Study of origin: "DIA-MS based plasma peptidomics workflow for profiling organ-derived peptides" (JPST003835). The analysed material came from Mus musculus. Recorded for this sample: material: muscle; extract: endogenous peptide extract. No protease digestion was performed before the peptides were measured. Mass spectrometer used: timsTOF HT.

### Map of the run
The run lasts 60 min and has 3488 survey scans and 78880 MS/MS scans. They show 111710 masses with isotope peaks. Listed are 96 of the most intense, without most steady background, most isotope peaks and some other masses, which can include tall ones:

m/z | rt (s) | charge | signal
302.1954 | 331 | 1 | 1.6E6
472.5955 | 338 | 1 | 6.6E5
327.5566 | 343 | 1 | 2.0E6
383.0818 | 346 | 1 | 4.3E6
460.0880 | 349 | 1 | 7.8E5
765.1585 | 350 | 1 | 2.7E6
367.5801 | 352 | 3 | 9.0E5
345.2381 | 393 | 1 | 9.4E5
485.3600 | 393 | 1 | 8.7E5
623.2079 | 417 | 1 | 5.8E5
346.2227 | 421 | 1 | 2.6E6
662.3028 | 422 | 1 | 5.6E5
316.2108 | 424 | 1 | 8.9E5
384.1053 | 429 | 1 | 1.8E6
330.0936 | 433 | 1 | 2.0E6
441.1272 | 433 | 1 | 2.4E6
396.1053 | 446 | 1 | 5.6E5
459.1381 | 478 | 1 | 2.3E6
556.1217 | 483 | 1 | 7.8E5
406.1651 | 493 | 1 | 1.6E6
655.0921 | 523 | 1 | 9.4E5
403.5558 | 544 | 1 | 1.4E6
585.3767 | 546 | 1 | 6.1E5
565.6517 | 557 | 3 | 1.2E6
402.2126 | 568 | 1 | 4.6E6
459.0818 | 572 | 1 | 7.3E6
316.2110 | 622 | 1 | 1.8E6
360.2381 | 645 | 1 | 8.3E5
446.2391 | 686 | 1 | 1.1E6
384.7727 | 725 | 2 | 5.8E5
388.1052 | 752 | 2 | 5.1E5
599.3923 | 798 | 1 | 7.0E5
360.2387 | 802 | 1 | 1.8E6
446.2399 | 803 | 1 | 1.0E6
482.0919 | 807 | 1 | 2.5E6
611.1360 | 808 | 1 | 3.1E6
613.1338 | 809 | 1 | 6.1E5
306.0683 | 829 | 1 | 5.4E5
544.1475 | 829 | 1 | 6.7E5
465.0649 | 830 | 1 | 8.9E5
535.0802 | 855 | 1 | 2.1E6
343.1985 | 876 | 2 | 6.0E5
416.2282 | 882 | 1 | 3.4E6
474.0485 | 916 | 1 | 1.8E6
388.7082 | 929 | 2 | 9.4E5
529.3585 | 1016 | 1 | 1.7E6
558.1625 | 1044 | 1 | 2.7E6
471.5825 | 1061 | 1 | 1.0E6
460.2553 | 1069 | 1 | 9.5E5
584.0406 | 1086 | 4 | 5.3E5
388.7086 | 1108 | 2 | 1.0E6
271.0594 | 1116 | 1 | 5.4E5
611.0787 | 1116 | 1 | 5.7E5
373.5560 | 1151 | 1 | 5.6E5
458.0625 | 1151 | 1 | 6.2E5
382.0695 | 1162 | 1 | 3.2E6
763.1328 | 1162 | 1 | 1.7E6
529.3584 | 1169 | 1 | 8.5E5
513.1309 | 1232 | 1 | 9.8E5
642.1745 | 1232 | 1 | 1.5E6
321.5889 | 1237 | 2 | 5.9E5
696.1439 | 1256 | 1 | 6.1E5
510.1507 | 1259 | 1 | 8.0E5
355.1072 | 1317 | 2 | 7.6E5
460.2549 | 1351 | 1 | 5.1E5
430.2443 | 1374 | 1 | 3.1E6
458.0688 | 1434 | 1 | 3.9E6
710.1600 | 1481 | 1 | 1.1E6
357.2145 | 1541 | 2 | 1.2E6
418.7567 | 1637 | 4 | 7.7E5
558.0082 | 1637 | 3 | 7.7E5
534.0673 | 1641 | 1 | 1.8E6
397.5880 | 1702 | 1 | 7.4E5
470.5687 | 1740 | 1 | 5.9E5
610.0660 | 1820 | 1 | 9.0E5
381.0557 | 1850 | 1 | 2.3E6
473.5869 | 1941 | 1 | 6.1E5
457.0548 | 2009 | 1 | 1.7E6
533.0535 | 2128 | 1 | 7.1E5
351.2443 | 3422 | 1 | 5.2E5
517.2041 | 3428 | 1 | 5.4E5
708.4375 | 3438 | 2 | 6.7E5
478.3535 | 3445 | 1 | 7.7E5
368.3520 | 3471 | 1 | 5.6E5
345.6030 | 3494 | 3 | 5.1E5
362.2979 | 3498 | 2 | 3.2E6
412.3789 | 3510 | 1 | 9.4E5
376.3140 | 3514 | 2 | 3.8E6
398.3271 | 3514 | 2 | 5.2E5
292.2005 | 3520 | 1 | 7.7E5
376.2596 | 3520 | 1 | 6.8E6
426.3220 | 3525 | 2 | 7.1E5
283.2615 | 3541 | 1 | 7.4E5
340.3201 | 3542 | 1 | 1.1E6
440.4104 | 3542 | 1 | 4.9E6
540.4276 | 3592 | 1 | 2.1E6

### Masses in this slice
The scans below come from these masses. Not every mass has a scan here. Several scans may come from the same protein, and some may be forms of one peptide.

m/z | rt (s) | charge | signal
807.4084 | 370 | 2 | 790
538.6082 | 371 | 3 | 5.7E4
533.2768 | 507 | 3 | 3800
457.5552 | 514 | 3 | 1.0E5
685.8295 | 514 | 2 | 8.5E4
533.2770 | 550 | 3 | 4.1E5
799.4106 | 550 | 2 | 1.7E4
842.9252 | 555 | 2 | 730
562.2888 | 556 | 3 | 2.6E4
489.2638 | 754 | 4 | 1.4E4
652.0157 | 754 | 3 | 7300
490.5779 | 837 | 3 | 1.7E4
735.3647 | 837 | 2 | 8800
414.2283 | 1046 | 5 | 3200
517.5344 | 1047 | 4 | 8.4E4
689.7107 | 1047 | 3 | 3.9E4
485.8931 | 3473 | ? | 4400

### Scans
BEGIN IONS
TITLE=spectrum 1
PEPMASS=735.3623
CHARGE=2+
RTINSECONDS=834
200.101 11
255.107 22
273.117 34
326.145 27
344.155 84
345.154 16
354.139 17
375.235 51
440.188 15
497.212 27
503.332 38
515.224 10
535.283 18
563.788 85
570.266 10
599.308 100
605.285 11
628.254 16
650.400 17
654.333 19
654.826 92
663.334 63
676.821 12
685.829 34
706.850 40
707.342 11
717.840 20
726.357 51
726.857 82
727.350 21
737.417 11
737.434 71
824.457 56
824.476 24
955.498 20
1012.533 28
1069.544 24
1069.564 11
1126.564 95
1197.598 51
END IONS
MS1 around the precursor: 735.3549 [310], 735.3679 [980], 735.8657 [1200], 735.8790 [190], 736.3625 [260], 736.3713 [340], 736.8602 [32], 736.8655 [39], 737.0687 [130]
Candidate: GSQAGGGMSSFKTRV
Chance of being right: 99%
Alternatives: n/a
Source protein: Seminal vesicle secretory protein 5 (Svs5, P30933)
Interpreted peaks:
375.24	y3
503.33	y4
650.40	y5
737.43	y6
824.46	y7
955.50	y8
1012.53	y9
1069.54	y10
535.28	y10++
1126.56	y11
563.79	y11++
1197.60	y12
599.31	y12++
663.33	y13++
706.85	y14++
273.12	b3
344.16	b4
515.22	b7
676.82	b14++
654.33	y13-H2O++
654.83	y13-NH3++
255.11	b3-H2O
326.15	b4-H2O
440.19	b6-H2O
497.21	b7-H2O
628.25	b8-H2O
726.36	prec-H2O++
726.86	prec-NH3++
200.10	internal QA

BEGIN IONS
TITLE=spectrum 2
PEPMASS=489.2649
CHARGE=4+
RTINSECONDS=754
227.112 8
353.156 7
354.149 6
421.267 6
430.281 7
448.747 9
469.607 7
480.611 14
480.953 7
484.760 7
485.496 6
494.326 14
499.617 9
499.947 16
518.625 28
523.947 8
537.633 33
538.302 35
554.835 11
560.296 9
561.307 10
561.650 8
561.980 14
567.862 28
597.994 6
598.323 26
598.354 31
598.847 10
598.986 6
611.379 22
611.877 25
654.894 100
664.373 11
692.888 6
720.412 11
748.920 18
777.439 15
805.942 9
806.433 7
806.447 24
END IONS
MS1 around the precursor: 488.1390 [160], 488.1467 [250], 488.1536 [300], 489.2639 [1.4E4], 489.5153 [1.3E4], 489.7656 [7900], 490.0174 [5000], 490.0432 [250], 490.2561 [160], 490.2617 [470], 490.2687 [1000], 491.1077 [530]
Candidate: GSQAGGGMSSFKTRVKSRI
Chance of being right: 99%
Alternatives: n/a
Source protein: Seminal vesicle secretory protein 5 (Svs5, P30933)
Interpreted peaks:
430.28	y7++
494.33	y8++
567.86	y9++
611.38	y10++
654.89	y11++
720.41	y12++
480.61	y12+++
748.92	y13++
499.62	y13+++
777.44	y14++
518.63	y14+++
805.94	y15++
537.63	y15+++
561.31	y16+++
421.27	y7-H2O++
484.76	prec-H2O++++
611.88	y10++ iso1

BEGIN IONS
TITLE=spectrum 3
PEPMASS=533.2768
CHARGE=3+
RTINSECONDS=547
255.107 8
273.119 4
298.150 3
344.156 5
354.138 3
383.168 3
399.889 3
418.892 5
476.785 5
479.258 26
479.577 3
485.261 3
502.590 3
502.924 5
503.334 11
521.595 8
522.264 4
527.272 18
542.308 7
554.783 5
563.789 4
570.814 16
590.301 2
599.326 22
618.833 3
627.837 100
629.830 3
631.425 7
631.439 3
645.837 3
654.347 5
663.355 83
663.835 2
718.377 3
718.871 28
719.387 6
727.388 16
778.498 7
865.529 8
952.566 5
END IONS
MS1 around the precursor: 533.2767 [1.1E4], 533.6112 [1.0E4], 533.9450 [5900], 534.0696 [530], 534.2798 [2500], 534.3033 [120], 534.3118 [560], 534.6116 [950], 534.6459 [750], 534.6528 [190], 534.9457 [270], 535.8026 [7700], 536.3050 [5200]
Relative to scan 1, this peptide measures about 128.10 Da heavier. The peaks in common include that scan's b3 and b4. Moved by the same mass: scan 1's y3 to 503.33 (y4 here), y4 to 631.43 (y5 here), y5 to 778.50 (y6 here), y6 to 865.53 (y7 here), y7 to 952.57 (y8 here).
Candidate: GSQAGGGMSSFKTRVK
Chance of being right: 99%
Alternatives: n/a
Source protein: Seminal vesicle secretory protein 5 (Svs5, P30933)
Interpreted peaks:
503.33	y4
631.43	y5
778.50	y6
865.53	y7
952.57	y8
476.79	y8++
542.31	y9++
570.81	y10++
599.33	y11++
627.84	y12++
663.36	y13++
727.39	y14++
485.26	y14+++
273.12	b3
344.16	b4
618.83	y12-H2O++
654.35	y13-H2O++
718.38	y14-H2O++
718.87	y14-NH3++
255.11	b3-H2O
383.17	b5-H2O
527.27	prec-H2O+++

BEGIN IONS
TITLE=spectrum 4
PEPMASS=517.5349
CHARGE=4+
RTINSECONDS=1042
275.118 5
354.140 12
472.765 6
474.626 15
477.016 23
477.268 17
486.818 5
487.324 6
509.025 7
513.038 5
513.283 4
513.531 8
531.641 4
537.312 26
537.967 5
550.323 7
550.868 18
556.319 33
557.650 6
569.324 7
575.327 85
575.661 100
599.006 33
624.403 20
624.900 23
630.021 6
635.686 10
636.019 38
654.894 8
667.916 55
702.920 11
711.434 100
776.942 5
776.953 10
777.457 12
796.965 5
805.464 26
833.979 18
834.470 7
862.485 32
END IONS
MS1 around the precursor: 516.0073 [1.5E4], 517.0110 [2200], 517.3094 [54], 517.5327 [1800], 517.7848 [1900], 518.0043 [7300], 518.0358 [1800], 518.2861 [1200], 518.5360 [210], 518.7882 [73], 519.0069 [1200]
Relative to scan 2, this peptide measures about 113.08 Da heavier. Moved by the same mass, divided by the ion's charge: that scan's y7++ to 486.82 (y8++ here), y8++ to 550.87 (y9++ here), y9++ to 624.40 (y10++ here), y10++ to 667.92 (y11++ here), y11++ to 711.43 (y12++ here).
Candidate: GSQAGGGMSSFKTRVKSRIL
Chance of being right: 99%
Alternatives: n/a
Source protein: Seminal vesicle secretory protein 5 (Svs5, P30933)
Interpreted peaks:
486.82	y8++
550.87	y9++
624.40	y10++
667.92	y11++
711.43	y12++
474.63	y12+++
776.95	y13++
805.46	y14++
537.31	y14+++
833.98	y15++
556.32	y15+++
862.49	y16++
575.33	y16+++
599.01	y17+++
702.92	y12-NH3++
513.28	prec-NH3++++
487.32	y8++ iso1
513.53	prec-NH3++++ iso1
575.66	y16+++ iso1
624.90	y10++ iso1
777.46	y13++ iso1

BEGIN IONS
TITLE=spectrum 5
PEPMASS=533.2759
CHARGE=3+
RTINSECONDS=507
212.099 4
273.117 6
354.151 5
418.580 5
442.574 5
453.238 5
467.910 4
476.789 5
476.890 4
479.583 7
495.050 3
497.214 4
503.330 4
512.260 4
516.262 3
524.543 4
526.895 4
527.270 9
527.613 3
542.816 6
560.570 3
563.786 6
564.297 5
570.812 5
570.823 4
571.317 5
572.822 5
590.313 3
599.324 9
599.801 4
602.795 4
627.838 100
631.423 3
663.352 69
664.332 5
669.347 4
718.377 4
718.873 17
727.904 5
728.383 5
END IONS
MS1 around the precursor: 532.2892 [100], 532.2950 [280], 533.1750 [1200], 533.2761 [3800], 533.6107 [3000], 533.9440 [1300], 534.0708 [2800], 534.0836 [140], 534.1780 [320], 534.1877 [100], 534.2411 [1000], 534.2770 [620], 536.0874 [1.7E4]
Same precursor as scan 3. Recurring here: scan 3's b3, y4, y5, y10++, y11++, y12++ and y13++.
Candidate: GSQAGGGMSSFKTRVK
Chance of being right: 90%
Alternatives: n/a
Source protein: Seminal vesicle secretory protein 5 (Svs5, P30933)
Interpreted peaks:
503.33	y4
631.42	y5
570.81	y10++
599.32	y11++
627.84	y12++
663.35	y13++
442.57	y13+++
273.12	b3
590.31	y11-H2O++
718.38	y14-H2O++
718.87	y14-NH3++
497.21	b7-H2O
527.27	prec-H2O+++
571.32	y10++ iso1

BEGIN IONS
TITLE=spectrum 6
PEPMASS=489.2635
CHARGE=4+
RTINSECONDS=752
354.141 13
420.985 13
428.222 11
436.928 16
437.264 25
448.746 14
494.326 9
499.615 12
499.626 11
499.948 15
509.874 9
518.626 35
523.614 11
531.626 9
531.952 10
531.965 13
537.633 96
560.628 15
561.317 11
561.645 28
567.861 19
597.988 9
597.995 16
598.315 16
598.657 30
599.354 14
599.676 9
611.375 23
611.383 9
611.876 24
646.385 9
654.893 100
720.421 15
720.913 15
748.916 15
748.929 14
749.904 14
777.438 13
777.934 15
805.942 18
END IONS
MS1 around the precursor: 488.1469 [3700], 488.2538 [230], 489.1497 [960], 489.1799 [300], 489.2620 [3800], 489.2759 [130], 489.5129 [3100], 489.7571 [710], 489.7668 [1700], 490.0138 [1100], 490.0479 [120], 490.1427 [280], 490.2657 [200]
Same precursor as scan 2 and at about the same time. Shared peaks include scan 2's y12++, y13++, y13+++, y14++, y14+++, y15++, y15+++ and y16+++.
Candidate: GSQAGGGMSSFKTRVKSRI
Chance of being right: 99%
Alternatives: n/a
Source protein: Seminal vesicle secretory protein 5 (Svs5, P30933)
Interpreted peaks:
494.33	y8++
567.86	y9++
611.38	y10++
654.89	y11++
436.93	y11+++
720.42	y12++
748.92	y13++
499.62	y13+++
777.44	y14++
518.63	y14+++
805.94	y15++
537.63	y15+++
561.32	y16+++
646.39	y11-NH3++
437.26	y11+++ iso1
499.95	y13+++ iso1
611.88	y10++ iso1
777.93	y14++ iso1

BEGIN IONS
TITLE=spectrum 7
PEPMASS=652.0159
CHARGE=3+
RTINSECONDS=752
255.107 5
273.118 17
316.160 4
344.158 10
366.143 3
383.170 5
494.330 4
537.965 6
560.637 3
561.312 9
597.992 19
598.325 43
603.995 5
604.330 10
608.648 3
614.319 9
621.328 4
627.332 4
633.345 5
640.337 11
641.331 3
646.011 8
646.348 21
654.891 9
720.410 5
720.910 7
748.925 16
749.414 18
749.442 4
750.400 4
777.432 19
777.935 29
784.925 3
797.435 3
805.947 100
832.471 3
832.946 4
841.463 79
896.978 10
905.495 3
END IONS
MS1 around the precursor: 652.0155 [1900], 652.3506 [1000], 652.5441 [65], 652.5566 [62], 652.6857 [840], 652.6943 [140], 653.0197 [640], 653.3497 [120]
Same neutral mass as scan 6, in a different charge state and at about the same time. Shared peaks include scan 6's y8++, y11++, y12++, y13++, y14++, y15++ and y16+++.
Candidate: GSQAGGGMSSFKTRVKSRI
Chance of being right: 90%
Alternatives: n/a
Source protein: Seminal vesicle secretory protein 5 (Svs5, P30933)
Interpreted peaks:
494.33	y8++
654.89	y11++
720.41	y12++
748.93	y13++
777.43	y14++
805.95	y15++
841.46	y16++
561.31	y16+++
905.50	y17++
604.00	y17+++
273.12	b3
344.16	b4
797.44	y15-NH3++
832.95	y16-NH3++
896.98	y17-NH3++
255.11	b3-H2O
383.17	b5-H2O
316.16	a4
646.01	prec-H2O+++
646.35	prec-NH3+++
604.33	y17+++ iso1
720.91	y12++ iso1
777.94	y14++ iso1

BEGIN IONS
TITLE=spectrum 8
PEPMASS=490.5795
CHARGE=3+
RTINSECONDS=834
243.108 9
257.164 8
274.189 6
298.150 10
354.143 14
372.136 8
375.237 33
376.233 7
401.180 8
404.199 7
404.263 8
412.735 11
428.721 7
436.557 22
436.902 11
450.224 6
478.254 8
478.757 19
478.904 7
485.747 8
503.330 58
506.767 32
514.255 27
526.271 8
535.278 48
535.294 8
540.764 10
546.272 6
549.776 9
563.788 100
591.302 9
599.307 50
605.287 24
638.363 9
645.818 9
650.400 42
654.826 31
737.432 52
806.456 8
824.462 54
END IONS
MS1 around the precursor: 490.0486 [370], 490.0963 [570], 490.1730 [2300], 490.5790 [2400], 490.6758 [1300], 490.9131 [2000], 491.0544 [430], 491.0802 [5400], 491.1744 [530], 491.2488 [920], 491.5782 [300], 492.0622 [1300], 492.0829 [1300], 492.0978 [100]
Same neutral mass as scan 1, in a different charge state and at about the same time. The peaks in common include that scan's y3, y4, y5, y6, y7, y10++, y11++ and y12++.
Candidate: GSQAGGGMSSFKTRV
Chance of being right: 99%
Alternatives: n/a
Source protein: Seminal vesicle secretory protein 5 (Svs5, P30933)
Interpreted peaks:
274.19	y2
375.24	y3
503.33	y4
650.40	y5
737.43	y6
824.46	y7
412.74	y7++
478.25	y8++
506.77	y9++
535.28	y10++
563.79	y11++
599.31	y12++
401.18	b5
257.16	y2-NH3
806.46	y7-H2O
526.27	y10-H2O++
654.83	y13-NH3++
243.11	internal AGGG

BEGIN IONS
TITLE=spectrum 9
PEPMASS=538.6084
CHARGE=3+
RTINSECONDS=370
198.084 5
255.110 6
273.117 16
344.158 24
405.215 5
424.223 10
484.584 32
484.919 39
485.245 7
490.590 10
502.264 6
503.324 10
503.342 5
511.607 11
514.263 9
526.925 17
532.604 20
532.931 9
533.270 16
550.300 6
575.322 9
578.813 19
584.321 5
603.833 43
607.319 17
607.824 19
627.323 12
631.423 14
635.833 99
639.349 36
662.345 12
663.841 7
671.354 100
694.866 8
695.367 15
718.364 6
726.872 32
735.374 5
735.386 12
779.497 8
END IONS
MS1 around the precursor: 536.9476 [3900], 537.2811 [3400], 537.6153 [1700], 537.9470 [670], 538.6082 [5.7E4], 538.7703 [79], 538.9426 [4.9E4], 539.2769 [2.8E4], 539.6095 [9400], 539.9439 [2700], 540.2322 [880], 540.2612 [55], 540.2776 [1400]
Relative to scan 3, the neutral mass is about 15.99 Da heavier. Shared peaks include that scan's b3, b4, y4 and y5. Shifted by that mass, divided by the ion's charge: that scan's y9++ to 550.30, y10++ to 578.81, y11++ to 607.32, y12++ to 635.83, y13++ to 671.35.
Candidate: GSQAGGGM(ox)SSFKTRVK
Chance of being right: 99%
Alternatives: n/a
Source protein: Seminal vesicle secretory protein 5 (Svs5, P30933)
Interpreted peaks:
503.32	y4
631.42	y5
550.30	y9++
578.81	y10++
607.32	y11++
635.83	y12++
671.35	y13++
735.37	y14++
490.59	y14+++
273.12	b3
344.16	b4
575.32	y11-CH4SO++
603.83	y12-CH4SO++
627.32	y12-NH3++
639.35	y13-CH4SO++
662.35	y13-H2O++
726.87	y14-NH3++
255.11	b3-H2O
532.60	prec-H2O+++
532.93	prec-NH3+++
533.27	prec-NH3+++ iso1
607.82	y11++ iso1

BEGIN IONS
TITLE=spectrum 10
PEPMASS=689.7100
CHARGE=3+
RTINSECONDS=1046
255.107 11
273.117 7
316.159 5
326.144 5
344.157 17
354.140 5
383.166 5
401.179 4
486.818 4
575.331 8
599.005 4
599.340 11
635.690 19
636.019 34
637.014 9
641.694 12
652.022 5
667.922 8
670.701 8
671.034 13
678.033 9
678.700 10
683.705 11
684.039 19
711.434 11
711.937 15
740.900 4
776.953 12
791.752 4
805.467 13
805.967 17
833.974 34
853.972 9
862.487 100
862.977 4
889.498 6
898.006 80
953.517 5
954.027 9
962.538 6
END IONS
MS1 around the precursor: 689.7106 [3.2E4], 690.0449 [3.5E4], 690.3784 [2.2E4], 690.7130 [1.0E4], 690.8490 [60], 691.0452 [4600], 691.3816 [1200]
Same neutral mass as scan 4, at another charge and at about the same time. The peaks in common include that scan's y8++, y11++, y12++, y13++, y14++, y15++, y16++ and y17+++.
Candidate: GSQAGGGMSSFKTRVKSRIL
Chance of being right: 90%
Alternatives: n/a
Source protein: Seminal vesicle secretory protein 5 (Svs5, P30933)
Interpreted peaks:
486.82	y8++
667.92	y11++
711.43	y12++
776.95	y13++
805.47	y14++
833.97	y15++
862.49	y16++
898.01	y17++
599.01	y17+++
641.69	y18+++
670.70	y19+++
273.12	b3
344.16	b4
401.18	b5
853.97	y16-NH3++
889.50	y17-NH3++
953.52	y18-NH3++
255.11	b3-H2O
326.14	b4-H2O
383.17	b5-H2O
316.16	a4
683.71	prec-H2O+++
684.04	prec-NH3+++
671.03	y19+++ iso1
711.94	y12++ iso1
805.97	y14++ iso1
954.03	y18-NH3++ iso1

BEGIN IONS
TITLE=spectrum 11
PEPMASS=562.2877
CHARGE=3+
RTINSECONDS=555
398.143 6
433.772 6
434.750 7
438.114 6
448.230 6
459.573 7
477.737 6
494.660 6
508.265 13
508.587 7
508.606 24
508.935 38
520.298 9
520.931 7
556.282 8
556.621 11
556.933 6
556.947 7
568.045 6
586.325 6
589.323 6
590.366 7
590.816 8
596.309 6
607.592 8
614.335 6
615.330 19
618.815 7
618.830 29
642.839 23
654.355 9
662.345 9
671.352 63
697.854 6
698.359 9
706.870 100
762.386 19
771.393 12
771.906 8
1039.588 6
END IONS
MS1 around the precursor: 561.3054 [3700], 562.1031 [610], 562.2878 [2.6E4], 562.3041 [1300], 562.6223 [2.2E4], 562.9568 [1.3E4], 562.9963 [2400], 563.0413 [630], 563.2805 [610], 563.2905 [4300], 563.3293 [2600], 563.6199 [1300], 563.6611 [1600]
Relative to scan 3, the neutral mass is about 87.03 Da heavier. Moved by the same mass, divided by the ion's charge: scan 3's y4 to 590.37 (y5 here), y8 to 1039.59 (y9 here), y8++ to 520.30 (y9++ here), y10++ to 614.34 (y11++ here), y11++ to 642.84 (y12++ here).
Candidate: GSQAGGGMSSFKTRVKS
Chance of being right: 90%
Alternatives: n/a
Source protein: Seminal vesicle secretory protein 5 (Svs5, P30933)
Interpreted peaks:
590.37	y5
1039.59	y9
520.30	y9++
614.34	y11++
642.84	y12++
671.35	y13++
706.87	y14++
662.35	y13-H2O++
698.36	y14-NH3++
762.39	y15-NH3++
556.28	prec-H2O+++
556.62	prec-H2O+++ iso1

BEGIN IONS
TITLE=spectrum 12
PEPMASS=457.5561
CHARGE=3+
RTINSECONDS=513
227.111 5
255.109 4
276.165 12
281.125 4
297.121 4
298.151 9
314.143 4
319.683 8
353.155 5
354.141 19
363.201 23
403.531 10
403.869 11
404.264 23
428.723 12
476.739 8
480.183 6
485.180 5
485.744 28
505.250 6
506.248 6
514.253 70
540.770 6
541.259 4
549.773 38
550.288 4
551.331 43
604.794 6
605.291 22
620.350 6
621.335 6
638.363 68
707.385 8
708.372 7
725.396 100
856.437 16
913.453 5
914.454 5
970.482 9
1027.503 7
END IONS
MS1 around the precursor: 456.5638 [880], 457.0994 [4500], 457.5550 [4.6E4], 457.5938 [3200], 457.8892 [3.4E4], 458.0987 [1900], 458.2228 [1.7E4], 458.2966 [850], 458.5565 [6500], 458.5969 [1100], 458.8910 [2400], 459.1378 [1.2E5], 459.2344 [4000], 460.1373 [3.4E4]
Against scan 1, the neutral mass is about 99.06 Da lighter. Moved by the same mass: that scan's y3 to 276.17 (y2 here), y4 to 404.26 (y3 here), y5 to 551.33 (y4 here), y6 to 638.36 (y5 here), y7 to 725.40 (y6 here).
Candidate: GSQAGGGMSSFKTR
Chance of being right: 99%
Alternatives: n/a
Source protein: Seminal vesicle secretory protein 5 (Svs5, P30933)
Interpreted peaks:
276.17	y2
404.26	y3
551.33	y4
638.36	y5
319.68	y5++
725.40	y6
363.20	y6++
856.44	y7
428.72	y7++
913.45	y8
970.48	y9
485.74	y9++
1027.50	y10
514.25	y10++
549.77	y11++
620.35	y5-H2O
621.34	y5-NH3
707.39	y6-H2O
708.37	y6-NH3
476.74	y9-H2O++
505.25	y10-H2O++
540.77	y11-H2O++
541.26	y11-NH3++
604.79	y12-H2O++
605.29	y12-NH3++
255.11	b3-H2O
914.45	y8 iso1

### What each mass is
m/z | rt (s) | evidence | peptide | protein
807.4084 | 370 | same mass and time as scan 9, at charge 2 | GSQAGGGM(ox)SSFKTRVK | Svs5
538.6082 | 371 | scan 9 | GSQAGGGM(ox)SSFKTRVK | Svs5
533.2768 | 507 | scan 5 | GSQAGGGMSSFKTRVK | Svs5
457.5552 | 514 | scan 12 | GSQAGGGMSSFKTR | Svs5
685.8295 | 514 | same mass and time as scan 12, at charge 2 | GSQAGGGMSSFKTR | Svs5
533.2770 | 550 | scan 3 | GSQAGGGMSSFKTRVK | Svs5
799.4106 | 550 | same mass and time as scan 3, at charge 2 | GSQAGGGMSSFKTRVK | Svs5
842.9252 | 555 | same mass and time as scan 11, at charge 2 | GSQAGGGMSSFKTRVKS | Svs5
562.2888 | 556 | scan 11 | GSQAGGGMSSFKTRVKS | Svs5
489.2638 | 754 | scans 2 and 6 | GSQAGGGMSSFKTRVKSRI | Svs5
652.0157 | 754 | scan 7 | GSQAGGGMSSFKTRVKSRI | Svs5
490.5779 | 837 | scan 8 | GSQAGGGMSSFKTRV | Svs5
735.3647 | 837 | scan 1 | GSQAGGGMSSFKTRV | Svs5
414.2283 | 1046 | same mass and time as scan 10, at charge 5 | GSQAGGGMSSFKTRVKSRIL | Svs5
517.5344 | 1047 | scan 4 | GSQAGGGMSSFKTRVKSRIL | Svs5
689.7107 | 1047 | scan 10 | GSQAGGGMSSFKTRVKSRIL | Svs5
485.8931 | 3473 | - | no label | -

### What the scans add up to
- Scans 1, 2, 3, 4, 5, 6, 7, 8, 9, 10, 11 and 12: 6 peptides of Seminal vesicle secretory protein 5 (Svs5, P30933). These scans cover residues 102-121 of its 122 residues.